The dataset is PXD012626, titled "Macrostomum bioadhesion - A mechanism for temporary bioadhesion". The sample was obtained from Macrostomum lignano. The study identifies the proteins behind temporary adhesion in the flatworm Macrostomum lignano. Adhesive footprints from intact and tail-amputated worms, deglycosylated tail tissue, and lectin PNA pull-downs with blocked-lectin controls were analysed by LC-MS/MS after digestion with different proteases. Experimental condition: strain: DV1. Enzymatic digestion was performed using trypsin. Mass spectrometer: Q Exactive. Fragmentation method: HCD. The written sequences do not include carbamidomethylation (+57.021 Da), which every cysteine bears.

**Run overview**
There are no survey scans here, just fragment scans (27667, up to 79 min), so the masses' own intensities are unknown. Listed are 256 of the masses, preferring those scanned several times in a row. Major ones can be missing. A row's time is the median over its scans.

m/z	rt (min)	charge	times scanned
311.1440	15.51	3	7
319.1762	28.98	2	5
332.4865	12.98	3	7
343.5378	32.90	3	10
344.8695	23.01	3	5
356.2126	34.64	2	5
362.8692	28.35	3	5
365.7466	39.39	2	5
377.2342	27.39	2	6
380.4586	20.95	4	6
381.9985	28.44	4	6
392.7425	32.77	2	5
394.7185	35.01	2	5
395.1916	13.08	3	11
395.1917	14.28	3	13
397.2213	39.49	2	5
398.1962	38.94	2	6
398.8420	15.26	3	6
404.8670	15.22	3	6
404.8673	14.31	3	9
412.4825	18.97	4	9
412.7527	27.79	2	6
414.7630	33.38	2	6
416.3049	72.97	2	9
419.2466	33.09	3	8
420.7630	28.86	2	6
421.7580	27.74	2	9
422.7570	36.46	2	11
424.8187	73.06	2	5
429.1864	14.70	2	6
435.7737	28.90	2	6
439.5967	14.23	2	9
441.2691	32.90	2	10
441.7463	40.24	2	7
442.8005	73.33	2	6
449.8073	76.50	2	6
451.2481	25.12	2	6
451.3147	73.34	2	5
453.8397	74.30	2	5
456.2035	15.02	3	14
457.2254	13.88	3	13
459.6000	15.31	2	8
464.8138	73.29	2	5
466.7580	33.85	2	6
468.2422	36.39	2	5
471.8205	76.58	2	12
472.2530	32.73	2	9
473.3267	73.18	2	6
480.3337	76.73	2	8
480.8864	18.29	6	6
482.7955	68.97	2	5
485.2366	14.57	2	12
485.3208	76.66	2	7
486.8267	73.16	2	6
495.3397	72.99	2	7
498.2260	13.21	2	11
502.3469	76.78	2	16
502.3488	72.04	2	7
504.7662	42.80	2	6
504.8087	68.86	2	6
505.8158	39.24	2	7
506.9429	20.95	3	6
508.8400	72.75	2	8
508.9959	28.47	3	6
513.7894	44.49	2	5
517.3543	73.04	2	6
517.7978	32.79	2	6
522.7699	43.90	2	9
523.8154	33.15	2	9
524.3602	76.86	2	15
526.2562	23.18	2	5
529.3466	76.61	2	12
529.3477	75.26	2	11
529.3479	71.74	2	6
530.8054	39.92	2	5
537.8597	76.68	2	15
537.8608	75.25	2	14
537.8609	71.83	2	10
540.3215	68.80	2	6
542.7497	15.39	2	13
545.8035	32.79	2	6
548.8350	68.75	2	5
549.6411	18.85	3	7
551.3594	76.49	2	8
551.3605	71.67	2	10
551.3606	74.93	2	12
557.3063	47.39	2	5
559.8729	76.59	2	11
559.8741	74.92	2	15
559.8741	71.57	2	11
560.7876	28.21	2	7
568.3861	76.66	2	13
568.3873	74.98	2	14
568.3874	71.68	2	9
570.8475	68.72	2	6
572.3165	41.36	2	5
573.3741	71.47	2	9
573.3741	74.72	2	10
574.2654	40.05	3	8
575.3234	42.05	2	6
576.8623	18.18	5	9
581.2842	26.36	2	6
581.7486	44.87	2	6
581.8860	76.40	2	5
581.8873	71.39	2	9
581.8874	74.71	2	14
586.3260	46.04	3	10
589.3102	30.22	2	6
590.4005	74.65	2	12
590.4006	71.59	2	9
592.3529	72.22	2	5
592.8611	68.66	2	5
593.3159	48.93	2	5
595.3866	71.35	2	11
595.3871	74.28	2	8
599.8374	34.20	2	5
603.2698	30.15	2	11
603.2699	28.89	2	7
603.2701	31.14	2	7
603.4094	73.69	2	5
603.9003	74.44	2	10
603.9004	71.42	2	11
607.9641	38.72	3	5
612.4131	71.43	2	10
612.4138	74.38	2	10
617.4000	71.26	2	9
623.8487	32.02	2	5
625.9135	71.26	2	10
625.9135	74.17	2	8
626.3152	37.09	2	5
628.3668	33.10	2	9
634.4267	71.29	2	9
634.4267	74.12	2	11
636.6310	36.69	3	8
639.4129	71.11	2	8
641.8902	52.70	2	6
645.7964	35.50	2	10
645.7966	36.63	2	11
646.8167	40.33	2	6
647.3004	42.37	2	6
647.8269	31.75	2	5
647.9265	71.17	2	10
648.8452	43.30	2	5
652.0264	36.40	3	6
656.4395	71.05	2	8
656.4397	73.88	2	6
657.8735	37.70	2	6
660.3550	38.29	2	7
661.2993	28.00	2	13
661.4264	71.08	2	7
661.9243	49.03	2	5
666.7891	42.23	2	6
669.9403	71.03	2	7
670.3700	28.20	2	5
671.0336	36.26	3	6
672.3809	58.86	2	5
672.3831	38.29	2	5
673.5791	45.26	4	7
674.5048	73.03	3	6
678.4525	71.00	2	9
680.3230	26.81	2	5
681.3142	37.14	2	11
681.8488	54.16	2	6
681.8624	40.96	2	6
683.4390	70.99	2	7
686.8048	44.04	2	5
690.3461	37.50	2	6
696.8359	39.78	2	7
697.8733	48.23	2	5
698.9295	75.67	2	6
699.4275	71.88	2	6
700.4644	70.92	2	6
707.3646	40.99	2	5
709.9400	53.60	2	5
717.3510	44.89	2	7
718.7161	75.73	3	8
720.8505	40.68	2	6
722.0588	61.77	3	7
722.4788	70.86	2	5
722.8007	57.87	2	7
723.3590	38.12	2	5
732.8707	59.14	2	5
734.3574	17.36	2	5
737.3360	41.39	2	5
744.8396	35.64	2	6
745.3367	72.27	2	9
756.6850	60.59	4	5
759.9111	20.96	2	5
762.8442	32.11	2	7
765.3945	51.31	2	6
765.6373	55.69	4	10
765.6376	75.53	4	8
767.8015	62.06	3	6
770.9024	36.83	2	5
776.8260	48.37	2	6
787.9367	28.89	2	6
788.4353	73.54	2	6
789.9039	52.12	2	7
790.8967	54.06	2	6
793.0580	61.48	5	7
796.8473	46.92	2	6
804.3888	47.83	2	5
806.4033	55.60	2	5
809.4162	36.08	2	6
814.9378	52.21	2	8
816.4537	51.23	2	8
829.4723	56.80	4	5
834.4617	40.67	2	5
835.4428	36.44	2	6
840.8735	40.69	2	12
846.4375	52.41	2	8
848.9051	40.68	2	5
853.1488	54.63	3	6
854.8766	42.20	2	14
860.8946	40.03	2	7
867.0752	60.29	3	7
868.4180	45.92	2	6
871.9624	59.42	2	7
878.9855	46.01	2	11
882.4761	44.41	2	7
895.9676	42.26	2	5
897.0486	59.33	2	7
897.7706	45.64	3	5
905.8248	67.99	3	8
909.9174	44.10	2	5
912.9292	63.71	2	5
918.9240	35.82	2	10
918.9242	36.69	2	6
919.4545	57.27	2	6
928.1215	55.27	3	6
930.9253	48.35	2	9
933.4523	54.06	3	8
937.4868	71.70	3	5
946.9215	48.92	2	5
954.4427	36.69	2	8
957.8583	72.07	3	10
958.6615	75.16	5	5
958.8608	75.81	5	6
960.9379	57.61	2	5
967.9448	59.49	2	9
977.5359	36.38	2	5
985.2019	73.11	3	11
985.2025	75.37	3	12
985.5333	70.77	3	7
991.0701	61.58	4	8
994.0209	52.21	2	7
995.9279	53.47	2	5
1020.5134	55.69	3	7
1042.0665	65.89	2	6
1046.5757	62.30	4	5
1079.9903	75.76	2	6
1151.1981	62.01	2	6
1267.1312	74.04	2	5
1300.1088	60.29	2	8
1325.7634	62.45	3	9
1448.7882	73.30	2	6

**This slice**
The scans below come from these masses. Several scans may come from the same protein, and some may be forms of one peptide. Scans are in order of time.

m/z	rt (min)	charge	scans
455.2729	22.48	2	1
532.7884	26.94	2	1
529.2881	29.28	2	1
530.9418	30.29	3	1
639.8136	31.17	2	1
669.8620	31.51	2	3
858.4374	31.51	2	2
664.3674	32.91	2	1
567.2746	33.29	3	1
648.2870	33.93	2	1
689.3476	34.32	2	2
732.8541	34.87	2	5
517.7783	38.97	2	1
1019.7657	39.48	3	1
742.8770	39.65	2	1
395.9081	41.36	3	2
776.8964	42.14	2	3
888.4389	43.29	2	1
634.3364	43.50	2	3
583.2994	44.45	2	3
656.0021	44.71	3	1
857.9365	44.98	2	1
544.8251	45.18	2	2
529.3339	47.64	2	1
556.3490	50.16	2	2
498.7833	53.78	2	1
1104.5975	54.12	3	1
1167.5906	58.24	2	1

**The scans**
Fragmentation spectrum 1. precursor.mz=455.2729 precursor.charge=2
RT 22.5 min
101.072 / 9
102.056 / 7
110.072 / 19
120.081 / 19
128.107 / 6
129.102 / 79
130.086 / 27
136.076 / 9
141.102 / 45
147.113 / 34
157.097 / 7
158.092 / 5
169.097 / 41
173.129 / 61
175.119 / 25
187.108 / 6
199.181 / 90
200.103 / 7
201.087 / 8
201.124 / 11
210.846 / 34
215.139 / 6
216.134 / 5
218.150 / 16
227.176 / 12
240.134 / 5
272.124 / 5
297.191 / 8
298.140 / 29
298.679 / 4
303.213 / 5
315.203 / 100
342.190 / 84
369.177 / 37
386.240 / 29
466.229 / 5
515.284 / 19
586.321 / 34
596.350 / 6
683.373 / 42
Match: ILPAEAPAK (confidence 0.99)
Source protein: Lethal giant larvae homologue 2 domain-containing protein (BOX15_Mlig026266g1, A0A267EUQ4)
Peak labels:
- y3, 315.203
- a2, 199.181
- y7 2+, 342.190
- y1-H2O, 129.102
- internal-PA-CO, 141.102
- y7, 683.373
- internal-PA, 169.097
- internal-PAEA, 369.177
- y1, 147.113
- y6, 586.321
- y4, 386.240
- internal-PAE, 298.140
- y1-NH3, 130.086
- y5, 515.284
- y2, 218.150
- b2, 227.176
- y2-NH3, 201.124
- internal-AE, 201.087
- y3-H2O, 297.191
- Imm-E, 102.056
- internal-AEA, 272.124
- internal-PAEAP, 466.229
- internal-APA, 240.134

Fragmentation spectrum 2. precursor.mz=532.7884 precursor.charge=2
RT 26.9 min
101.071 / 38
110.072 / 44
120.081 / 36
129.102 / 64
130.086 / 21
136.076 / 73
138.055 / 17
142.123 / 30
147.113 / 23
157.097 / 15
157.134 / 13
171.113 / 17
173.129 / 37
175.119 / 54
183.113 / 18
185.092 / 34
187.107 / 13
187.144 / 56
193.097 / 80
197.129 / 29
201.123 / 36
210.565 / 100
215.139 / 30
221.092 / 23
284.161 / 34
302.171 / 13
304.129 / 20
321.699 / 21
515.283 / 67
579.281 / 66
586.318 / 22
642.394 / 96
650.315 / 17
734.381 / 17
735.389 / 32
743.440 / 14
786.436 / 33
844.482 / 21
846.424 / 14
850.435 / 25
Match: GYTTPTVAVR (confidence 0.90)
Source protein: Sodium/potassium-transporting ATPase subunit beta (A0A1I8GX12)
Peak labels:
- y6, 642.394
- a2, 193.097
- Imm-Y, 136.076
- y1, 175.119
- b2, 221.092
- y6 2+, 321.699
- y8, 844.482
- b3-H2O, 304.129
- y7, 743.440

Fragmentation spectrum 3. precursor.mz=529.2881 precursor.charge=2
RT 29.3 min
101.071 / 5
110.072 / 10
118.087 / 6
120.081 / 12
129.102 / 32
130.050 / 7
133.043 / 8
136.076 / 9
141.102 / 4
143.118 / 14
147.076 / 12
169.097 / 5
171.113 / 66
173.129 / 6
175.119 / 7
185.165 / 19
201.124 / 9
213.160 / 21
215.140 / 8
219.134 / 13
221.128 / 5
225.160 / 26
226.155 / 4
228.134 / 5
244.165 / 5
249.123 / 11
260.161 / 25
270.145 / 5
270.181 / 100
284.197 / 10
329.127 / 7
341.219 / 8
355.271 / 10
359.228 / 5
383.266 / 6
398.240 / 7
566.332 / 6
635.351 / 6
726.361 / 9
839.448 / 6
Match: KPATPACLTV (confidence 0.90)
Source protein: Complement component 1 Q subcomponent-binding protein, mitochondrial (BOX15_Mlig022540g8, A0A267DJJ8)
Peak labels:
- y2, 219.134
- y2-H2O, 201.124
- b7, 726.361
- Imm-C(cam), 133.043
- b4, 398.240
- y1, 118.087
- b8, 839.448
- b6, 566.332
- b2, 226.155

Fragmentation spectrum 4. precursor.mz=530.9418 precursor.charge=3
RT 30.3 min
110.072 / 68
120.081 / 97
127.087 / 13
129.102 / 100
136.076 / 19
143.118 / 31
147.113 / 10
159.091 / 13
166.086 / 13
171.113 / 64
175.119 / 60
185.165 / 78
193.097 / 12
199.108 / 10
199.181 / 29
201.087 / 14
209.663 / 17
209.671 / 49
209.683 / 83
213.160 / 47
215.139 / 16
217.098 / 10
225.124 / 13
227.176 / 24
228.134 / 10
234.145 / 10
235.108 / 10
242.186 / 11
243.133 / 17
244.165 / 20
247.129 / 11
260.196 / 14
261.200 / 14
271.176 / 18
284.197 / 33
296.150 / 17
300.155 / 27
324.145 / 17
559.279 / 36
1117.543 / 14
Match: IVFNPEEARDVSSK (confidence 0.80)
Source protein: Succinate--CoA ligase [ADP-forming] subunit beta, mitochondrial (BOX15_Mlig001210g1, A0A267GTX1), if the peptide is right
Peak labels:
- y1-H2O, 129.102
- Imm-F, 120.081
- a2, 185.165
- b2, 213.160
- y10 2+, 559.279
- y10, 1117.543
- y1, 147.113
- y2, 234.145

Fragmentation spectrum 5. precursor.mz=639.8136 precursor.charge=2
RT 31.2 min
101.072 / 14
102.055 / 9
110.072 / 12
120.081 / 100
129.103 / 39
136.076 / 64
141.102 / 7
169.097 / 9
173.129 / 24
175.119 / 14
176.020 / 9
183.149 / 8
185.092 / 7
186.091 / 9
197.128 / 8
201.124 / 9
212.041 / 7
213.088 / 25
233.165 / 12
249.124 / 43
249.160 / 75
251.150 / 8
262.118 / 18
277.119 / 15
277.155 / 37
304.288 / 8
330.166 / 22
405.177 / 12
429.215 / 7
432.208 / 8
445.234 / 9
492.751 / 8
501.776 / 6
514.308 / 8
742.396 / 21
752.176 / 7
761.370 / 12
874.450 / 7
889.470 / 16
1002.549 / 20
Match: FEQLSKDTPDV (confidence 0.65)
Source protein: Thioredoxin (BOX15_Mlig015572g1, A0A267H3K2), if the peptide is right
Peak labels:
- Imm-F, 120.081
- a2, 249.124
- y3, 330.166
- b2, 277.119
- Imm-Q, 101.072
- y7, 761.370
- b3, 405.177
- Imm-E, 102.055
- internal-SKDT, 432.208
- y9-H2O 2+, 492.751
- y8-NH3 2+, 429.215
- y8, 874.450

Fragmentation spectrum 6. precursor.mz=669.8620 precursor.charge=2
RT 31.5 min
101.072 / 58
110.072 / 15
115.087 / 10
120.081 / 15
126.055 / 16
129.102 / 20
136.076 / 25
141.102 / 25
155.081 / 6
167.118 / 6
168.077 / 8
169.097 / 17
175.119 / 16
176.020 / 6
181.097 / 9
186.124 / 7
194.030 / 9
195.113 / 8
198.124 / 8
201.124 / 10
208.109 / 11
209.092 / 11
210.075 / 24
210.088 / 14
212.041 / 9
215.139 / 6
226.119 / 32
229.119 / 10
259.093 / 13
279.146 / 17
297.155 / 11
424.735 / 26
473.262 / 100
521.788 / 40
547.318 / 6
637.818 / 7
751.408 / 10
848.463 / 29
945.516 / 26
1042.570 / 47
Match: APQPPPGFTVTAR (confidence 0.99)
Source protein: Complement component 1 Q subcomponent-binding protein, mitochondrial (BOX15_Mlig022540g8, A0A267DJJ8)
Peak labels:
- y9 2+, 473.262
- Imm-Q, 101.072
- y10, 1042.570
- y10 2+, 521.788
- internal-PQ, 226.119
- y8, 848.463
- y9, 945.516
- y8 2+, 424.735
- a2, 141.102
- b2, 169.097
- b3-H2O, 279.146
- y1, 175.119
- Imm-F, 120.081
- b3, 297.155
- internal-TV, 201.124
- y7, 751.408
- internal-PQ-CO, 198.124
- internal-PP, 195.113
- internal-PG, 155.081
- y5, 547.318
- internal-PP-CO, 167.118

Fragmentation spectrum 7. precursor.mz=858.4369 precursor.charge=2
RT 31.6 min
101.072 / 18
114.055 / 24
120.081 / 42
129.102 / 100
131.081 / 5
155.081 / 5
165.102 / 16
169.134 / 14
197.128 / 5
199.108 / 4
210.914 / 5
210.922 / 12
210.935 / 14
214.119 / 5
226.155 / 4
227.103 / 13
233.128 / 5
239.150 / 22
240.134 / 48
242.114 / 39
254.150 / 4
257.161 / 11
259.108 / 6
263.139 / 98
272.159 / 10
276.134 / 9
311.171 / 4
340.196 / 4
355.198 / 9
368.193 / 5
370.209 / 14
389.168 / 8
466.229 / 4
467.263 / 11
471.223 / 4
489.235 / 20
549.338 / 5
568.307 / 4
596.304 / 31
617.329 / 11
Match: no peptide assigned

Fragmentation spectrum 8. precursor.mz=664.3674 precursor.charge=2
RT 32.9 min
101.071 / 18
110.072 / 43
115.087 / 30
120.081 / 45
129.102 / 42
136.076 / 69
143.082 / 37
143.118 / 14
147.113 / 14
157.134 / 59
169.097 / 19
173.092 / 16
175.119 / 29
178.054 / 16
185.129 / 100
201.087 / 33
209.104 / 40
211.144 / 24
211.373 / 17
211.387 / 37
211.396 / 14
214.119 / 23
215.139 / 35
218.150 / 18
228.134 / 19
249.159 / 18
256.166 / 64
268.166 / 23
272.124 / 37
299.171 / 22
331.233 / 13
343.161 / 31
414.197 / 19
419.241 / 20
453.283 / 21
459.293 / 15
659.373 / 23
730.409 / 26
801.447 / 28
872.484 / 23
Match: LAAAEAAAAEQLAK (confidence 0.99)
Source protein: CAP-Gly domain-containing protein (A0A1I8GB84)
Peak labels:
- b2, 185.129
- b3, 256.166
- a2, 157.134
- y1-H2O, 129.102
- internal-AAE, 272.124
- internal-AAAE, 343.161
- y8, 801.447
- y7, 730.409
- internal-AAA, 214.119
- y9, 872.484
- y6, 659.373
- y2, 218.150
- Imm-Q, 101.071
- y4, 459.293
- y1, 147.113
- y3, 331.233

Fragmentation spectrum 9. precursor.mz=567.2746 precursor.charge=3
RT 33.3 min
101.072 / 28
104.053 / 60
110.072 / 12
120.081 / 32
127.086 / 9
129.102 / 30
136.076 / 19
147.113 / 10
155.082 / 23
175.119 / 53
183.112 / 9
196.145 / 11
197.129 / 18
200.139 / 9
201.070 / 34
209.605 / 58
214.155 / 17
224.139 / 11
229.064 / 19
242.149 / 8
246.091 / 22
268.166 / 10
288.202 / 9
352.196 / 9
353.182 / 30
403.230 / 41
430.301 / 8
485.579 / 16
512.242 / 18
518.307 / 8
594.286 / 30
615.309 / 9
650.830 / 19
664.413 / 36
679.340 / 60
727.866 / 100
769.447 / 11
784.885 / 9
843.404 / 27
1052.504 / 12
Match: MNPGLGMRPMPDVER (confidence 0.99)
Source protein: Sodium/potassium-transporting ATPase subunit beta (A0A1I8GX12)
Peak labels:
- y13 2+, 727.866
- y12 2+, 679.340
- Imm-M, 104.053
- y1, 175.119
- y3, 403.230
- y10 2+, 594.286
- y7, 843.404
- internal-PG, 155.082
- b2, 246.091
- y11 2+, 650.830
- b2-NH3, 229.064
- y13 3+, 485.579
- internal-PGL, 268.166
- y14 2+, 784.885
- y5, 615.309
- internal-PG-CO, 127.086

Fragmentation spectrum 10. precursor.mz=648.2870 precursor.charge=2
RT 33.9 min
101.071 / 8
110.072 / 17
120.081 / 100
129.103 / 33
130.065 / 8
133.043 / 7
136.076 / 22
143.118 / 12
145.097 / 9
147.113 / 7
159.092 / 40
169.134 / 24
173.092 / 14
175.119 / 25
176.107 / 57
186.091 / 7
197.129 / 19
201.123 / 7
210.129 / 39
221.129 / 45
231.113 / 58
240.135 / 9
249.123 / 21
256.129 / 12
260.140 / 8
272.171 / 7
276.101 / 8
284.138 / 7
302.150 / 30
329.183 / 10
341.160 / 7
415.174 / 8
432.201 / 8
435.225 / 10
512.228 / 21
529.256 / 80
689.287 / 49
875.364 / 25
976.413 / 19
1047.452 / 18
Match: FTATWCPPCR (confidence 0.99)
Source protein: Thioredoxin (BOX15_Mlig015572g1, A0A267H3K2)
Peak labels:
- Imm-F, 120.081
- y4, 529.256
- b2-H2O, 231.113
- y5, 689.287
- a2, 221.129
- Imm-W, 159.092
- b3-H2O, 302.150
- y1, 175.119
- y6, 875.364
- y4-NH3, 512.228
- b2, 249.123
- y7, 976.413
- y8, 1047.452
- internal-TA, 173.092
- internal-TA-CO, 145.097
- y3, 432.201
- y3-NH3, 415.174
- Imm-C(cam), 133.043

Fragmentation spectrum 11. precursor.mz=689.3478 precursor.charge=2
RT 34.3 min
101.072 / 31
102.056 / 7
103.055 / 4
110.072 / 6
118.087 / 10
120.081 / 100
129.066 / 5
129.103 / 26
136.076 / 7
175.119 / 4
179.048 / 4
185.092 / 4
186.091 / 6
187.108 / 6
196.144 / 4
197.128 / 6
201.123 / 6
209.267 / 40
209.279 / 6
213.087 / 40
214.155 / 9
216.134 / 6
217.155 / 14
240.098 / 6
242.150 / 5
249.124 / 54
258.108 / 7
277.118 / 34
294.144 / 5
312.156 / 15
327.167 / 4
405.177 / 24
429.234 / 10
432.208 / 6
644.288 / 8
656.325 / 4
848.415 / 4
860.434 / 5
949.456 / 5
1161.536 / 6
Match: FEQLSKDTPDVV (confidence 0.99)
Source protein: Thioredoxin (BOX15_Mlig015572g1, A0A267H3K2)
Peak labels:
- Imm-F, 120.081
- a2, 249.124
- internal-PD, 213.087
- b2, 277.118
- Imm-Q, 101.072
- b3, 405.177
- internal-PDV, 312.156
- y2, 217.155
- y1, 118.087
- y4, 429.234
- internal-QL-CO, 214.155
- internal-EQ, 258.108
- Imm-E, 102.056
- internal-LS, 201.123
- internal-EQ-H2O, 240.098
- b10, 1161.536
- internal-SK, 216.134
- internal-SKDT, 432.208
- internal-QL, 242.150
- y8, 860.434
- b8, 949.456
- internal-PD-CO, 185.092
- b7, 848.415

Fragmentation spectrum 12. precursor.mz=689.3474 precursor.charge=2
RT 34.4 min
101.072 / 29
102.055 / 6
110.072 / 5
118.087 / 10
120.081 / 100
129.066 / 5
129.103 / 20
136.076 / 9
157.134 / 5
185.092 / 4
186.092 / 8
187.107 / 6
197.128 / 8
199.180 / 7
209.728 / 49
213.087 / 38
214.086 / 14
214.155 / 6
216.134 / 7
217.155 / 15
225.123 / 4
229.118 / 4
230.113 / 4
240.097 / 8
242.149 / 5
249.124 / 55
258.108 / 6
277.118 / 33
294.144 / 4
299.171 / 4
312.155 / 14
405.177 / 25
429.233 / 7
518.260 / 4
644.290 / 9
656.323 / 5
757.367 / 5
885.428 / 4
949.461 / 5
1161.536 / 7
Same precursor as scan 11 and at about the same time. Recurring here: that scan's b2, b3, b8, b10, y1, y2 and y4.
Match: FEQLSKDTPDVV (confidence 0.99)
Source protein: Thioredoxin (BOX15_Mlig015572g1, A0A267H3K2)
Peak labels:
- Imm-F, 120.081
- a2, 249.124
- internal-PD, 213.087
- b2, 277.118
- Imm-Q, 101.072
- b3, 405.177
- y2, 217.155
- internal-PDV, 312.155
- y1, 118.087
- internal-EQ-H2O, 240.097
- b10, 1161.536
- y4, 429.233
- internal-SK, 216.134
- internal-QL-CO, 214.155
- Imm-E, 102.055
- internal-EQ, 258.108
- internal-QL, 242.149
- b8, 949.461
- internal-PD-CO, 185.092
- internal-EQ-CO, 230.113
- b4, 518.260

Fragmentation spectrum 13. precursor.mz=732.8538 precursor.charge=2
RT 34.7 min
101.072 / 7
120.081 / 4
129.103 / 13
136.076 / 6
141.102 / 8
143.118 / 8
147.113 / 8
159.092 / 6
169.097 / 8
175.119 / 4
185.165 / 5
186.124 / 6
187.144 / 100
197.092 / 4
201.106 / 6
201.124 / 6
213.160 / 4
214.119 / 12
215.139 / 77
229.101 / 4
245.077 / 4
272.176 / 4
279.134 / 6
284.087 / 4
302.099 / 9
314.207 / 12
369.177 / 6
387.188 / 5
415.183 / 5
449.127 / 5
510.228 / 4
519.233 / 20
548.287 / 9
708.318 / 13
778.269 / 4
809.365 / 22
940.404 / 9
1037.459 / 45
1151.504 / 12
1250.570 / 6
Match: TLVNPMTCCQLK (confidence 0.99)
Source protein: Tetraspanin (A0A1I8GDM2)
Peak labels:
- a2, 187.144
- b2, 215.139
- y8, 1037.459
- y6, 809.365
- y8 2+, 519.233
- y1-H2O, 129.103
- y5, 708.318
- y9, 1151.504
- internal-VN, 214.119
- b3, 314.207
- y4, 548.287
- y7, 940.404
- y1, 147.113
- Imm-Q, 101.072
- internal-PM-CO, 201.106
- y10, 1250.570
- internal-VN-CO, 186.124
- internal-CCQ, 449.127
- internal-LV-CO, 185.165
- internal-PMTCCQ, 778.269
- y8-H2O 2+, 510.228
- internal-PM, 229.101
- internal-LV, 213.160

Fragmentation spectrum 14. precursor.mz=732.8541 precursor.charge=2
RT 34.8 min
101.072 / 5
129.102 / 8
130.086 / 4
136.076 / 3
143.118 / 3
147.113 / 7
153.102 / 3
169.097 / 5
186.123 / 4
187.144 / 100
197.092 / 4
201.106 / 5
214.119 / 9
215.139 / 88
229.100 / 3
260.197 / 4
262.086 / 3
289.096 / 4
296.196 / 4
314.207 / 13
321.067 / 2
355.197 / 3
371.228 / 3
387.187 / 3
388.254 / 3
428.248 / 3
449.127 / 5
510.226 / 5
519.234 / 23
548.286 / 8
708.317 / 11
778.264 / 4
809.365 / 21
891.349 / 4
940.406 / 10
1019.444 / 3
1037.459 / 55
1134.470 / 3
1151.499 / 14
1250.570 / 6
The same precursor as scan 13 and at about the same time. Recurring here: that scan's y4, y5, y6, y7, y8, y8 2+, y9 and y10.
Match: TLVNPMTCCQLK (confidence 0.99)
Source protein: Tetraspanin (A0A1I8GDM2)
Peak labels:
- a2, 187.144
- b2, 215.139
- y8, 1037.459
- y8 2+, 519.234
- y6, 809.365
- y9, 1151.499
- b3, 314.207
- y5, 708.317
- y7, 940.406
- internal-VN, 214.119
- y4, 548.286
- y1-H2O, 129.102
- y1, 147.113
- y10, 1250.570
- internal-CCQ, 449.127
- Imm-Q, 101.072
- internal-PM-CO, 201.106
- y8-H2O 2+, 510.226
- internal-VN-CO, 186.123
- b3-H2O, 296.196
- internal-PMTCCQ, 778.264
- y2, 260.197
- internal-CQ, 289.096
- y1-NH3, 130.086
- internal-PM, 229.100
- y8-H2O, 1019.444
- y9-NH3, 1134.470
- y3, 388.254
- b4, 428.248
- internal-TC, 262.086
- y3-NH3, 371.228
- internal-CC, 321.067

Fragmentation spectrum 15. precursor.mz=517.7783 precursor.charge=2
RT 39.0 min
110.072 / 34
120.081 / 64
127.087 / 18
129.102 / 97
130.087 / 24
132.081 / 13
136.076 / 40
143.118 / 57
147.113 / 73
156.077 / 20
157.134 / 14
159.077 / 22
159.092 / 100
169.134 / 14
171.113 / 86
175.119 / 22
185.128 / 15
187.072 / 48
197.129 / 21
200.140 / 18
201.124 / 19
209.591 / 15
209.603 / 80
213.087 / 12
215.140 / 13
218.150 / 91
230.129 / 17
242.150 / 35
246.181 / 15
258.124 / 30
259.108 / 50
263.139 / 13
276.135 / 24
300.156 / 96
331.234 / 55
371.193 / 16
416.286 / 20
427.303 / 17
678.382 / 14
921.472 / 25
Match: LGADFDGLVK (confidence 0.99)
Source protein: Thioredoxin (BOX15_Mlig015572g1, A0A267H3K2)
Peak labels:
- y1-H2O, 129.102
- b2, 171.113
- y1, 147.113
- Imm-F, 120.081
- a2, 143.118
- b3, 242.150
- y9, 921.472
- y1-NH3, 130.087
- y4, 416.286
- y2, 246.181
- y6, 678.382

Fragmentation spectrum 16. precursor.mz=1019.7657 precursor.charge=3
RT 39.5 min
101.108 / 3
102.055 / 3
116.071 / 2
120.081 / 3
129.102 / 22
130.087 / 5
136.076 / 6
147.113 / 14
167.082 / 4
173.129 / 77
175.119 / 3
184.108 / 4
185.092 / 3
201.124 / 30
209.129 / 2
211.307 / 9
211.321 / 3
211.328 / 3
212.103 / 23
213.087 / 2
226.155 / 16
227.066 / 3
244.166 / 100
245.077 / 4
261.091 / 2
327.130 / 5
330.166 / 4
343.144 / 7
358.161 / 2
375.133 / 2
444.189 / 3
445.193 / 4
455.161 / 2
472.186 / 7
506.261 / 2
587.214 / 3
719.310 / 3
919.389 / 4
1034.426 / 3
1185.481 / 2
Match: SLEDPNMEYANCNLEDAEANRDFDPK (confidence 0.60)
Source protein: Sodium/potassium-transporting ATPase subunit beta (A0A1I8GX12), if the peptide is right
Peak labels:
- y2, 244.166
- a2, 173.129
- b2, 201.124
- internal-PN, 212.103
- y1-H2O, 129.102
- y2-H2O, 226.155
- y1, 147.113
- internal-PNM, 343.144
- internal-PNME, 472.186
- Imm-Y, 136.076
- internal-DPN, 327.130
- y1-NH3, 130.087
- b3, 330.166
- internal-ED, 245.077
- b4, 445.193
- internal-PN-CO, 184.108
- Imm-F, 120.081
- Imm-K, 101.108
- Imm-E, 102.055
- internal-ED-H2O, 227.066
- internal-DP-CO, 185.092
- y4, 506.261
- internal-LED, 358.161
- internal-DP, 213.087
- internal-ME, 261.091
- internal-NME, 375.133

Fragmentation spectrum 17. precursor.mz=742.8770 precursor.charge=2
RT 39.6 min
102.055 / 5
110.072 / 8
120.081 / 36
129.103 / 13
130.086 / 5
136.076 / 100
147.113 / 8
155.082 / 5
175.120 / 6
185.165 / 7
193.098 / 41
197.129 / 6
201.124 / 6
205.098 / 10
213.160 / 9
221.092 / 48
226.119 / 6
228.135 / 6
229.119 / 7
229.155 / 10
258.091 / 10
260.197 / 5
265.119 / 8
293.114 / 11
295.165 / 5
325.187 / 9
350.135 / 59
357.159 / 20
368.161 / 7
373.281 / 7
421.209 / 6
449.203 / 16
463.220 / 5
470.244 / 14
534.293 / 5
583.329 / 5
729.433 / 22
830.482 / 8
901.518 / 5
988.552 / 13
Match: FGYESATPCVIIK (confidence 0.99)
Source protein: Sodium/potassium-transporting ATPase subunit beta (A0A1I8GX12)
Peak labels:
- Imm-Y, 136.076
- internal-GYE, 350.135
- Imm-F, 120.081
- y6, 729.433
- internal-PCV, 357.159
- internal-PCVI, 470.244
- y9, 988.552
- y1-H2O, 129.103
- b2, 205.098
- y7, 830.482
- y1, 147.113
- y3, 373.281
- b3, 368.161
- y2, 260.197
- y8, 901.518
- internal-PCVII, 583.329
- Imm-E, 102.055
- y1-NH3, 130.086

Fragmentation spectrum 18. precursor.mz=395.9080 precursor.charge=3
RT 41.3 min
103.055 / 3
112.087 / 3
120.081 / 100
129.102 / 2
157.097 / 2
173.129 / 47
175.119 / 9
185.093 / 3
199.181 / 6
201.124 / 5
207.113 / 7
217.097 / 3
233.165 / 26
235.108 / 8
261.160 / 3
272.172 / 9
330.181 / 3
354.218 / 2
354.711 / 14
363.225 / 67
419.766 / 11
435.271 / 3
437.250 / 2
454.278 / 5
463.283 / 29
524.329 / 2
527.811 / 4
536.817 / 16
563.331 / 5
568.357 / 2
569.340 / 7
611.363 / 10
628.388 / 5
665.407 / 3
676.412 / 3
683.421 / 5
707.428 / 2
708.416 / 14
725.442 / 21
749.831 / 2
Match: LFSLPSLRPR (confidence 0.99)
Source protein: Lethal giant larvae homologue 2 domain-containing protein (BOX15_Mlig026266g1, A0A267EUQ4)
Peak labels:
- Imm-F, 120.081
- y6 2+, 363.225
- internal-SL-CO, 173.129
- y8 2+, 463.283
- a2, 233.165
- y6, 725.442
- y9 2+, 536.817
- y6-NH3 2+, 354.711
- y6-NH3, 708.416
- y7 2+, 419.766
- y5-NH3, 611.363
- y1, 175.119
- y2, 272.172
- internal-FS, 235.108
- internal-FS-CO, 207.113
- y5, 628.388
- internal-SL, 201.124
- y8-H2O 2+, 454.278
- y9-H2O 2+, 527.811
- internal-PS, 185.093
- b3-H2O, 330.181
- b2, 261.160
- internal-FS-H2O, 217.097
- Imm-R-NH3, 112.087
- internal-PS-CO, 157.097
- y6-H2O 2+, 354.218
- y4-NH3, 524.329
- y6-H2O, 707.428

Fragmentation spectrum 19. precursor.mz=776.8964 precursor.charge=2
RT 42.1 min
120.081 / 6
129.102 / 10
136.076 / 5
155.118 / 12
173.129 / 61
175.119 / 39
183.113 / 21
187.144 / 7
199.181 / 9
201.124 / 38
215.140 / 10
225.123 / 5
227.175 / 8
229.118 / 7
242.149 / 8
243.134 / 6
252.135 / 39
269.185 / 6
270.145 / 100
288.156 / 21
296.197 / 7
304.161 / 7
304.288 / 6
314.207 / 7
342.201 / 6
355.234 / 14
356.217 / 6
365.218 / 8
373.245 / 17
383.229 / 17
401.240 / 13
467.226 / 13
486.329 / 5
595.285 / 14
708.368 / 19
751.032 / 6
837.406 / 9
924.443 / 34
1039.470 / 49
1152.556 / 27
Match: LSSLLDSELQYER (confidence 0.99)
Source protein: Complement component 1 Q subcomponent-binding protein, mitochondrial (BOX15_Mlig022540g8, A0A267DJJ8)
Peak labels:
- b3-H2O, 270.145
- a2, 173.129
- y8, 1039.470
- y1, 175.119
- b2, 201.124
- y7, 924.443
- y9, 1152.556
- b3, 288.156
- b2-H2O, 183.113
- y5, 708.368
- b4-H2O, 383.229
- a4, 373.245
- y4, 595.285
- y3, 467.226
- b4, 401.240
- internal-EL-CO, 215.140
- internal-LL-CO, 199.181
- y6, 837.406
- internal-LL, 227.175
- internal-LQ, 242.149
- internal-LD, 229.118
- internal-SLL-H2O, 296.197
- internal-SLL, 314.207
- y2, 304.161
- internal-EL, 243.134
- internal-LLD, 342.201
- internal-EL-H2O, 225.123
- Imm-Y, 136.076

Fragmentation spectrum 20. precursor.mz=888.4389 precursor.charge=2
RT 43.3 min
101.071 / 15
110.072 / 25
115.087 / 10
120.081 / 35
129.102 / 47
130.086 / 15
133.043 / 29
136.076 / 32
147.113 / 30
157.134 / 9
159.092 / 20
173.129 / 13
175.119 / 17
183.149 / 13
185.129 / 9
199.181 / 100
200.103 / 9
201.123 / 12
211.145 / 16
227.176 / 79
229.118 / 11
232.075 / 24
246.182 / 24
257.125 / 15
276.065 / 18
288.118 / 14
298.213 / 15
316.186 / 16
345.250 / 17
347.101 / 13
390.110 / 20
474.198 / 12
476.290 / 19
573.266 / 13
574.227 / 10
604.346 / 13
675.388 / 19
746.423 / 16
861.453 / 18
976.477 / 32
Match: ILACDNLDDAAQMVVK (confidence 0.99)
Source protein: Succinate--CoA ligase [ADP-forming] subunit beta, mitochondrial (BOX15_Mlig001210g1, A0A267GTX1)
Peak labels:
- a2, 199.181
- b2, 227.176
- y1-H2O, 129.102
- y9, 976.477
- y1, 147.113
- Imm-C(cam), 133.043
- internal-AC, 232.075
- y2, 246.182
- internal-CDN, 390.110
- y4, 476.290
- y6, 675.388
- internal-CD, 276.065
- y8, 861.453
- y3, 345.250
- y7, 746.423
- Imm-Q, 101.071
- b3, 298.213
- y1-NH3, 130.086
- b5, 573.266
- y5, 604.346
- internal-ACD, 347.101
- internal-LD-CO, 201.123
- internal-LD, 229.118
- internal-LA, 185.129
- internal-LA-CO, 157.134
- internal-AQ, 200.103

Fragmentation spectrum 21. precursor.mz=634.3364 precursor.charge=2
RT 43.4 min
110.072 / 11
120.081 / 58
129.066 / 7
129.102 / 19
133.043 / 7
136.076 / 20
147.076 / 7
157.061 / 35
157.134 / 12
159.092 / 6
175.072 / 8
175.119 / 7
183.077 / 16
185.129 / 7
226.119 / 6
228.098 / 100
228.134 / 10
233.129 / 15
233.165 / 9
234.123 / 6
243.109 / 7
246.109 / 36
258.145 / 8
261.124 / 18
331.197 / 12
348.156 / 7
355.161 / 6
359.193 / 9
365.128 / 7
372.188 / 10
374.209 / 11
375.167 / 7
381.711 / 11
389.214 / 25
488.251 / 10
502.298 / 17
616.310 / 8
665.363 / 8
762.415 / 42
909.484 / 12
Match: SSALFPYLNQK (confidence 0.99)
Source protein: Sodium/potassium-transporting ATPase subunit beta (A0A1I8GX12)
Peak labels:
- b3-H2O, 228.098
- Imm-F, 120.081
- y6, 762.415
- b3, 246.109
- b2-H2O, 157.061
- y3, 389.214
- Imm-Y, 136.076
- y1-H2O, 129.102
- internal-PY, 261.124
- y4, 502.298
- internal-PY-CO, 233.129
- a4, 331.197
- y7, 909.484
- internal-AL-CO, 157.134
- y6 2+, 381.711
- internal-PYL, 374.209
- b5-H2O, 488.251
- y3-NH3, 372.188
- internal-LN, 228.134
- b4, 359.193
- internal-PYLNQ, 616.310
- y2-NH3, 258.145
- b2, 175.072
- y5, 665.363
- a2, 147.076
- internal-NQ, 243.109
- internal-AL, 185.129

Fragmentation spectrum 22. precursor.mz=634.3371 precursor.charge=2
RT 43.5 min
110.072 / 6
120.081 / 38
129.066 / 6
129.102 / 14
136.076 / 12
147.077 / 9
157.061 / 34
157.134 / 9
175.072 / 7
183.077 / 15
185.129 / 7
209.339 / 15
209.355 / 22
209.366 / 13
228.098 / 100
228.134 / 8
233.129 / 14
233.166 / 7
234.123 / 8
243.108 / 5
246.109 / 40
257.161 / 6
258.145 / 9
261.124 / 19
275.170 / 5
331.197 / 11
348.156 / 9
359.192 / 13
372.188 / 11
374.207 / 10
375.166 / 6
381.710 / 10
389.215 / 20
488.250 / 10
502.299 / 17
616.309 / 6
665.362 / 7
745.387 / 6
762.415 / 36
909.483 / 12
The same precursor as scan 21 and at about the same time. Recurring here: scan 21's b3, b4, y3, y4, y5, y6, y6 2+ and y7.
Match: SSALFPYLNQK (confidence 0.99)
Source protein: Sodium/potassium-transporting ATPase subunit beta (A0A1I8GX12)
Peak labels:
- b3-H2O, 228.098
- b3, 246.109
- Imm-F, 120.081
- y6, 762.415
- b2-H2O, 157.061
- y3, 389.215
- internal-PY, 261.124
- y4, 502.299
- y1-H2O, 129.102
- internal-PY-CO, 233.129
- b4, 359.192
- y7, 909.483
- Imm-Y, 136.076
- a4, 331.197
- y3-NH3, 372.188
- internal-PYL, 374.207
- b5-H2O, 488.250
- y6 2+, 381.710
- a2, 147.077
- internal-AL-CO, 157.134
- y2-NH3, 258.145
- internal-LN, 228.134
- y5, 665.362
- b2, 175.072
- internal-AL, 185.129
- internal-PYLNQ, 616.309
- y6-NH3, 745.387
- y2-H2O, 257.161
- internal-NQ, 243.108
- y2, 275.170

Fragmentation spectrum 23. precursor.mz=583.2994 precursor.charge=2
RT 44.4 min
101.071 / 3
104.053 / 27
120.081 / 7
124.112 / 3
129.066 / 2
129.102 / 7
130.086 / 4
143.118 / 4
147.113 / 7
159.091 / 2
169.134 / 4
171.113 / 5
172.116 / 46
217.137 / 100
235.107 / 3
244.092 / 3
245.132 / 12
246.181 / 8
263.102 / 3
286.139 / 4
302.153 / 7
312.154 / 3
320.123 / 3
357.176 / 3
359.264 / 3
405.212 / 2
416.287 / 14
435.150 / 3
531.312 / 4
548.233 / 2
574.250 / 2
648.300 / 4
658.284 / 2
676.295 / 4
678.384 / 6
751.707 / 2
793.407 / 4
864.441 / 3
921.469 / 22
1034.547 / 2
Compared with scan 15, this peptide measures about 131.04 Da heavier. The peaks in common include scan 15's y1, y2, y4, y6 and y9. Shifted by that mass: that scan's b2 to 302.153 (b3 here).
Match: MLGADFDGLVK (confidence 0.99)
Source protein: Thioredoxin (BOX15_Mlig015572g1, A0A267H3K2)
Peak labels:
- a2, 217.137
- Imm-M, 104.053
- y9, 921.469
- y4, 416.287
- b2, 245.132
- y2, 246.181
- y1, 147.113
- y1-H2O, 129.102
- Imm-F, 120.081
- b3, 302.153
- y6, 678.384
- internal-LG, 171.113
- y1-NH3, 130.086
- internal-LG-CO, 143.118
- y7, 793.407
- internal-DGL, 286.139
- y5, 531.312
- internal-GAD, 244.092
- internal-DF-CO, 235.107
- internal-FDG, 320.123
- internal-GA-CO, 101.071
- y8, 864.441
- internal-DF, 263.102
- internal-DFDG, 435.150
- y3, 359.264
- internal-LGAD, 357.176
- y10, 1034.547
- internal-GA, 129.066

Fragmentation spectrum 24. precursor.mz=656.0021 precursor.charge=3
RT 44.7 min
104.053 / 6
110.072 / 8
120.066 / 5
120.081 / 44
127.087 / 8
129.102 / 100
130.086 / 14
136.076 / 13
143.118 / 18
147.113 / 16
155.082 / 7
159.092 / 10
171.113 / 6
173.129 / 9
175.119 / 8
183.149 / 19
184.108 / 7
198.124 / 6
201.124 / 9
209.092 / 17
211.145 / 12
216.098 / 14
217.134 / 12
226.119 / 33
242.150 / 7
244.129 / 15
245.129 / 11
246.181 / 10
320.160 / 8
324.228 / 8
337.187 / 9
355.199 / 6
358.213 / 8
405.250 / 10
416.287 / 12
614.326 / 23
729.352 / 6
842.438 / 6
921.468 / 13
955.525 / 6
Against scan 23, this peptide measures about 800.40 Da heavier. Shared peaks include that scan's y1, y2, y4 and y9.
Match: DKSQVDKMLGADFDGLVK (confidence 0.90)
Source protein: Thioredoxin (BOX15_Mlig015572g1, A0A267H3K2)
Peak labels:
- y1-H2O, 129.102
- Imm-F, 120.081
- b2-H2O, 226.119
- y1, 147.113
- b2, 244.129
- y1-NH3, 130.086
- y9, 921.468
- y4, 416.287
- y2, 246.181
- internal-LGA, 242.150
- Imm-M, 104.053

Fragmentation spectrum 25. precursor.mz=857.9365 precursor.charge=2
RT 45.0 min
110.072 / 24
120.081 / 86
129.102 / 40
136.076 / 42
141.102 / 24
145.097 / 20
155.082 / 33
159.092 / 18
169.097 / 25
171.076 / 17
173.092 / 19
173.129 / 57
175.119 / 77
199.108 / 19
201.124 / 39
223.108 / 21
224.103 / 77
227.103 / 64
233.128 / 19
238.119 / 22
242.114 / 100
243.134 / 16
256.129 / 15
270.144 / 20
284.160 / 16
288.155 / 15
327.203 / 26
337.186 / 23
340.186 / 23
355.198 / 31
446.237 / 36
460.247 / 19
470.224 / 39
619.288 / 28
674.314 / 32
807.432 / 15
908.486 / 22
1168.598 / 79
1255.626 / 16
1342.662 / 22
Match: ATSLSSPYTTFIGVDR (confidence 0.99)
Source protein: VWFA domain-containing protein (BOX15_Mlig014934g1, A0A267GIG8)
Peak labels:
- b3-H2O, 242.114
- Imm-F, 120.081
- y10, 1168.598
- y1, 175.119
- internal-SL-CO, 173.129
- Imm-Y, 136.076
- internal-SL, 201.124
- y4, 446.237
- b2-H2O, 155.082
- b4-H2O, 355.198
- y8, 908.486
- y12, 1342.662
- a2, 145.097
- internal-SLS-H2O, 270.144
- b5, 460.247
- b2, 173.092
- y11, 1255.626
- internal-SLS, 288.155
- y7, 807.432

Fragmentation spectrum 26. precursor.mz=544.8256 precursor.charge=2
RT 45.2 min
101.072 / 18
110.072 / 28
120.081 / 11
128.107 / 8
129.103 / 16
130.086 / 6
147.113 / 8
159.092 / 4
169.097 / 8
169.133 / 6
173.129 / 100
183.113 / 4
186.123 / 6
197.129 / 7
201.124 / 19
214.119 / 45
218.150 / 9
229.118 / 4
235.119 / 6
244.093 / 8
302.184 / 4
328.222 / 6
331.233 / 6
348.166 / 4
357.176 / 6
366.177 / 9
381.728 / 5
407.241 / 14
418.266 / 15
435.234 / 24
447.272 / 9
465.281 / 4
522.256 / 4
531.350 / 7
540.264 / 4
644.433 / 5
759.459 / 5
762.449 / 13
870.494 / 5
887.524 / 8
Match: TVQDLLSLAK with an M+1 precursor (confidence 0.99)
Source protein: VWFA domain-containing protein (BOX15_Mlig014934g1, A0A267GIG8)
Peak labels:
- a2, 173.129
- b2, 201.124
- Imm-Q, 101.072
- y1-H2O, 129.103
- y4, 418.266
- y2, 218.150
- y1, 147.113
- internal-QD, 244.093
- y8, 887.524
- y5, 531.350
- y3, 331.233
- internal-QDL, 357.176
- y1-NH3, 130.086
- y6, 644.433
- y7, 759.459
- b8, 870.494
- internal-DL, 229.118
- b2-H2O, 183.113
- b5-NH3, 540.264

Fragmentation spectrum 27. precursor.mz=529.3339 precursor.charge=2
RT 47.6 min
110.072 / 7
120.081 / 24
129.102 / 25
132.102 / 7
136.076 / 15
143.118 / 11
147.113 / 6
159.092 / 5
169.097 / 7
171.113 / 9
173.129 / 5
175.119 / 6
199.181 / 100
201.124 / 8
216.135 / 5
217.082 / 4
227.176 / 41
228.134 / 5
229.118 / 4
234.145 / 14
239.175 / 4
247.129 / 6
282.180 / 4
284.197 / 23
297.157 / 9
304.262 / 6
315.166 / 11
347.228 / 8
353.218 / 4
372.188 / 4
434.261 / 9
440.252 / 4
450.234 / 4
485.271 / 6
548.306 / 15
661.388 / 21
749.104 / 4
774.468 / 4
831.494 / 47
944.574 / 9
Match: LLGLLNSLSK (confidence 0.99)
Source protein: ANK_REP_REGION domain-containing protein (A0A1I8JMJ5)
Peak labels:
- a2, 199.181
- y8, 831.494
- b2, 227.176
- y1-H2O, 129.102
- b3, 284.197
- y6, 661.388
- y5, 548.306
- y2, 234.145
- internal-LG-CO, 143.118
- internal-LNS, 315.166
- y4, 434.261
- internal-LG, 171.113
- y9, 944.574
- internal-LNS-H2O, 297.157
- internal-SL, 201.124
- y3, 347.228
- y1, 147.113
- internal-LN, 228.134
- y2-H2O, 216.135
- internal-SL-CO, 173.129
- y7, 774.468

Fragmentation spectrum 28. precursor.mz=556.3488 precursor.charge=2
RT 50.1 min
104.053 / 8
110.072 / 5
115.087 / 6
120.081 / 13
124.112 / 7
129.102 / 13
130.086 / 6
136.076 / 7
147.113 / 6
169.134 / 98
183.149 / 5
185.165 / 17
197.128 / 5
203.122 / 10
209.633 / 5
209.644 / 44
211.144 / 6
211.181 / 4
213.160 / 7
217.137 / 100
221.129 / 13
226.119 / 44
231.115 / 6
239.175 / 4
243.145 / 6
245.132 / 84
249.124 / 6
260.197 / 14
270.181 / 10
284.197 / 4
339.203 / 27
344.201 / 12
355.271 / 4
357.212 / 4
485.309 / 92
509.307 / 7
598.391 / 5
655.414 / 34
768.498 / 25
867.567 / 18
Match: LMVLGLPQLK (confidence 0.99)
Source protein: Lethal giant larvae homologue 2 domain-containing protein (BOX15_Mlig026266g1, A0A267EUQ4)
Peak labels:
- a2, 217.137
- y4, 485.309
- b2, 245.132
- internal-PQ, 226.119
- y6, 655.414
- internal-LPQ, 339.203
- y7, 768.498
- y8, 867.567
- internal-VL-CO, 185.165
- y2, 260.197
- y1-H2O, 129.102
- b3, 344.201
- internal-VLG, 270.181
- internal-MV-CO, 203.122
- Imm-M, 104.053
- internal-VL, 213.160
- internal-MV, 231.115
- y1, 147.113
- internal-LP, 211.144
- y1-NH3, 130.086
- internal-LP-CO, 183.149
- y5, 598.391
- internal-LGL, 284.197

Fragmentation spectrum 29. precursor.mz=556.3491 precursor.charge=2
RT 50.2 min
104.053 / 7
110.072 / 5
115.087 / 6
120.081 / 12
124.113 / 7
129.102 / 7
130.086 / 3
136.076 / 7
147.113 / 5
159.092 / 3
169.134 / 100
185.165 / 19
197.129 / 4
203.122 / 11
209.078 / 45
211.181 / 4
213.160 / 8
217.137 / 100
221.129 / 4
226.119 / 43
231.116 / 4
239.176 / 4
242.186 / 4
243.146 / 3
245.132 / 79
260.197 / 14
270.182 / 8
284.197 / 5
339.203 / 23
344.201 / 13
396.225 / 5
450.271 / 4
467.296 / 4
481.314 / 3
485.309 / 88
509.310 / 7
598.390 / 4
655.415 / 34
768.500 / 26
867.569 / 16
The same precursor as scan 28 and at about the same time. The peaks in common include scan 28's b3, y1, y2, y4, y5, y6, y7 and y8.
Match: LMVLGLPQLK (confidence 0.99)
Source protein: Lethal giant larvae homologue 2 domain-containing protein (BOX15_Mlig026266g1, A0A267EUQ4)
Peak labels:
- a2, 217.137
- y4, 485.309
- b2, 245.132
- internal-PQ, 226.119
- y6, 655.415
- y7, 768.500
- internal-LPQ, 339.203
- internal-VL-CO, 185.165
- y8, 867.569
- y2, 260.197
- b3, 344.201
- internal-MV-CO, 203.122
- internal-VL, 213.160
- internal-VLG, 270.182
- y1-H2O, 129.102
- Imm-M, 104.053
- y1, 147.113
- internal-LGL, 284.197
- internal-GLPQ, 396.225
- y4-H2O, 467.296
- internal-MV, 231.116
- y2-H2O, 242.186
- y5, 598.390
- y1-NH3, 130.086

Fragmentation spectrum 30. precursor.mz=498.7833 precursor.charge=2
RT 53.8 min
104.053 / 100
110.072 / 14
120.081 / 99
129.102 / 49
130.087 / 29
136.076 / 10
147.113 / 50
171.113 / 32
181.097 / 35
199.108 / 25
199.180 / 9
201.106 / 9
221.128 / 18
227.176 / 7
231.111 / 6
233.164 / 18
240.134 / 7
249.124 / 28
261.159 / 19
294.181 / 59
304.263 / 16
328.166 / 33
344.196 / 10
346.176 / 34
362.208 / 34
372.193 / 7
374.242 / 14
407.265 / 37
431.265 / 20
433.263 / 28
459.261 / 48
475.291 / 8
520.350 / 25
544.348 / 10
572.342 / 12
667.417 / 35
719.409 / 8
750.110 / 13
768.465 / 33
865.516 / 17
Match: MPTFLLFK (confidence 0.99)
Source protein: Thioredoxin (BOX15_Mlig015572g1, A0A267H3K2)
Peak labels:
- Imm-M, 104.053
- Imm-F, 120.081
- y2, 294.181
- y1, 147.113
- y1-H2O, 129.102
- internal-PTFL, 459.261
- y3, 407.265
- y5, 667.417
- internal-PT-H2O, 181.097
- internal-PTF, 346.176
- internal-TFL, 362.208
- y6, 768.465
- internal-PTF-H2O, 328.166
- internal-PT-CO, 171.113
- y1-NH3, 130.087
- y7 2+, 433.263
- internal-TF, 249.124
- internal-PT, 199.108
- y4, 520.350
- internal-FL, 261.159
- internal-FL-CO, 233.164
- internal-TF-CO, 221.128
- y7, 865.516
- internal-FLL, 374.242
- internal-PTFLL, 572.342
- internal-TFL-H2O, 344.196
- a2, 201.106
- internal-LL-CO, 199.180
- internal-PTFLLF, 719.409
- internal-TFLL, 475.291
- internal-LL, 227.176
- internal-TF-H2O, 231.111

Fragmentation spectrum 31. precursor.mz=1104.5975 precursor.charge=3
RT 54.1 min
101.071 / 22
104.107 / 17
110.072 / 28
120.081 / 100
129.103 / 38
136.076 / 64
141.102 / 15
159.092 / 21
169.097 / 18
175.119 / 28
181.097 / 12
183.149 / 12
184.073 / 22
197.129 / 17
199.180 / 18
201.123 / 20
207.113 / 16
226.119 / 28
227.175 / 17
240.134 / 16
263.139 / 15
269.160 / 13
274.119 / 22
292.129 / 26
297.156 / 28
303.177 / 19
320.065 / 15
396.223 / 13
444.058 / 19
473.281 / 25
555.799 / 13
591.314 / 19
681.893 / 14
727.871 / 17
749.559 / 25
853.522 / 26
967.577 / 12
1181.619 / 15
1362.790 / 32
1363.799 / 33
Match: ILAQLDRNDAAFGSLAYQPAGAVNPLAVAVAGR with an M+2 precursor (confidence 0.90)
Source protein: Lethal giant larvae homologue 2 domain-containing protein (BOX15_Mlig026266g1, A0A267EUQ4)
Peak labels:
- Imm-F, 120.081
- Imm-Y, 136.076
- y15 13C, 1363.799
- y15, 1362.790
- internal-QP, 226.119
- internal-QPA, 297.156
- y1, 175.119
- internal-YQ, 292.129
- y9, 853.522
- y5, 473.281
- Imm-Q, 101.071
- internal-SL, 201.123
- b11 2+, 591.314
- y3, 303.177
- internal-PA, 169.097
- a2, 199.180
- b14-H2O 2+, 727.871
- b2, 227.175
- b11, 1181.619
- internal-PA-CO, 141.102
- y15 2+, 681.893
- internal-NPLA, 396.223
- b10 2+, 555.799
- y10, 967.577

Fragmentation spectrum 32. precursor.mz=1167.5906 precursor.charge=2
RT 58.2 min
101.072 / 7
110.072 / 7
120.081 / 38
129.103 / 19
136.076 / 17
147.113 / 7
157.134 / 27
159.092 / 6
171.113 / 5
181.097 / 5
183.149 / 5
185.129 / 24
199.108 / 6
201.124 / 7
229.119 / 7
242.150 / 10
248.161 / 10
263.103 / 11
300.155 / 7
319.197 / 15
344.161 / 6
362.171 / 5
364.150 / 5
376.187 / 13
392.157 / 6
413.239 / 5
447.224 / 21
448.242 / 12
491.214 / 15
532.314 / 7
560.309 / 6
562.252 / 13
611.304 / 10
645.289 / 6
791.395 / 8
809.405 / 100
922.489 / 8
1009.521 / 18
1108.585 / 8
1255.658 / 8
Match: ALFDLQNNYFVSIPTYEATK (confidence 0.99)
Source protein: Tetraspanin (A0A1I8GDM2)
Peak labels:
- y7, 809.405
- Imm-F, 120.081
- a2, 157.134
- b2, 185.129
- b4, 447.224
- y1-H2O, 129.103
- y9, 1009.521
- Imm-Y, 136.076
- y3, 319.197
- internal-PTYE, 491.214
- internal-LFD, 376.187
- internal-PTYEA, 562.252
- y4, 448.242
- internal-FD, 263.103
- y2, 248.161
- internal-LQ, 242.150
- y5, 611.304
- y8, 922.489
- y7-H2O, 791.395
- y10, 1108.585
- y11, 1255.658
- internal-SI, 201.124
- a5, 532.314
- y1, 147.113
- Imm-Q, 101.072
- internal-DL, 229.119
- internal-PT, 199.108
- b5, 560.309
- internal-PTY-H2O, 344.161
- internal-NNY, 392.157
- internal-PTY, 362.171
- internal-PT-H2O, 181.097
- internal-PT-CO, 171.113
- internal-YEA, 364.150

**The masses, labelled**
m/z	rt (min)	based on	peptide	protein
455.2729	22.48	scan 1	ILPAEAPAK	Lethal giant larvae homologue 2 domain-containing protein (A0A267EUQ4)
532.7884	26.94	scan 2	GYTTPTVAVR	Sodium/potassium-transporting ATPase subunit beta (A0A1I8GX12)
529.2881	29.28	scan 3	KPATPACLTV	Complement component 1 Q subcomponent-binding protein, mitochondrial (A0A267DJJ8)
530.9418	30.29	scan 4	IVFNPEEARDVSSK (uncertain)	Succinate--CoA ligase [ADP-forming] subunit beta, mitochondrial (A0A267GTX1), if the peptide is right
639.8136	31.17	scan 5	FEQLSKDTPDV (uncertain)	Thioredoxin (A0A267H3K2), if the peptide is right
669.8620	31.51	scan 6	APQPPPGFTVTAR	Complement component 1 Q subcomponent-binding protein, mitochondrial (A0A267DJJ8)
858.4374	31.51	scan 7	unknown	-
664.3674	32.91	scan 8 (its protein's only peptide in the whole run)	LAAAEAAAAEQLAK	CAP-Gly domain-containing protein (A0A1I8GB84) (rests on one peptide)
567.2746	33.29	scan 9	MNPGLGMRPMPDVER	Sodium/potassium-transporting ATPase subunit beta (A0A1I8GX12)
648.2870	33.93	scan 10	FTATWCPPCR	Thioredoxin (A0A267H3K2)
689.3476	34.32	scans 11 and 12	FEQLSKDTPDVV	Thioredoxin (A0A267H3K2)
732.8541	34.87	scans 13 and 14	TLVNPMTCCQLK	Tetraspanin (A0A1I8GDM2)
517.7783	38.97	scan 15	LGADFDGLVK	Thioredoxin (A0A267H3K2)
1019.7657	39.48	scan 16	SLEDPNMEYANCNLEDAEANRDFDPK (uncertain)	Sodium/potassium-transporting ATPase subunit beta (A0A1I8GX12), if the peptide is right
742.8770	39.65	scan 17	FGYESATPCVIIK	Sodium/potassium-transporting ATPase subunit beta (A0A1I8GX12)
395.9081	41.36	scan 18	LFSLPSLRPR	Lethal giant larvae homologue 2 domain-containing protein (A0A267EUQ4)
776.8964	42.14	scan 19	LSSLLDSELQYER	Complement component 1 Q subcomponent-binding protein, mitochondrial (A0A267DJJ8)
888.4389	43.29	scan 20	ILACDNLDDAAQMVVK	Succinate--CoA ligase [ADP-forming] subunit beta, mitochondrial (A0A267GTX1)
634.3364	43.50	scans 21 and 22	SSALFPYLNQK	Sodium/potassium-transporting ATPase subunit beta (A0A1I8GX12)
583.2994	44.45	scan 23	MLGADFDGLVK	Thioredoxin (A0A267H3K2)
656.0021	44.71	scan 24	DKSQVDKMLGADFDGLVK	Thioredoxin (A0A267H3K2)
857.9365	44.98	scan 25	ATSLSSPYTTFIGVDR	VWFA domain-containing protein (A0A267GIG8)
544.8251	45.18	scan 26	TVQDLLSLAK with an M+1 precursor	VWFA domain-containing protein (A0A267GIG8)
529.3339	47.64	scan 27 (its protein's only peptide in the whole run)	LLGLLNSLSK	ANK_REP_REGION domain-containing protein (A0A1I8JMJ5) (rests on one peptide)
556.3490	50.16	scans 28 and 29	LMVLGLPQLK	Lethal giant larvae homologue 2 domain-containing protein (A0A267EUQ4)
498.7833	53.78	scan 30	MPTFLLFK	Thioredoxin (A0A267H3K2)
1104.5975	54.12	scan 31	ILAQLDRNDAAFGSLAYQPAGAVNPLAVAVAGR with an M+2 precursor	Lethal giant larvae homologue 2 domain-containing protein (A0A267EUQ4)
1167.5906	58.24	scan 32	ALFDLQNNYFVSIPTYEATK	Tetraspanin (A0A1I8GDM2)

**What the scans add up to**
- Scans 1, 18, 28, 29 and 31: 4 peptides of Lethal giant larvae homologue 2 domain-containing protein (BOX15_Mlig026266g1, A0A267EUQ4). These scans cover residues 986-995, 1000-1008 and 1040-1082 of its 1276 residues.
- Scans 2, 9, 17, 21 and 22: 4 peptides of Sodium/potassium-transporting ATPase subunit beta (A0A1I8GX12). These scans cover residues 82-96, 175-187 and 244-264 of its 309 residues. Scan 16 may belong here too.
- Scans 3, 6 and 19: 3 peptides of Complement component 1 Q subcomponent-binding protein, mitochondrial (BOX15_Mlig022540g8, A0A267DJJ8). These scans cover residues 70-82, 98-110 and 183-192 of its 291 residues.
- Scans 10, 11, 12, 15, 23, 24 and 30: 6 peptides of Thioredoxin (BOX15_Mlig015572g1, A0A267H3K2). These scans cover residues 27-36, 42-53 and 74-99 of its 105 residues. Scan 5 may belong here too.
- Scans 13, 14 and 32: 2 peptides of Tetraspanin (A0A1I8GDM2). These scans cover residues 211-230 and 282-293 of its 382 residues.
- Scans 25 and 26: 2 peptides of VWFA domain-containing protein (BOX15_Mlig014934g1, A0A267GIG8). These scans cover residues 602-617 and 886-895 of its 900 residues.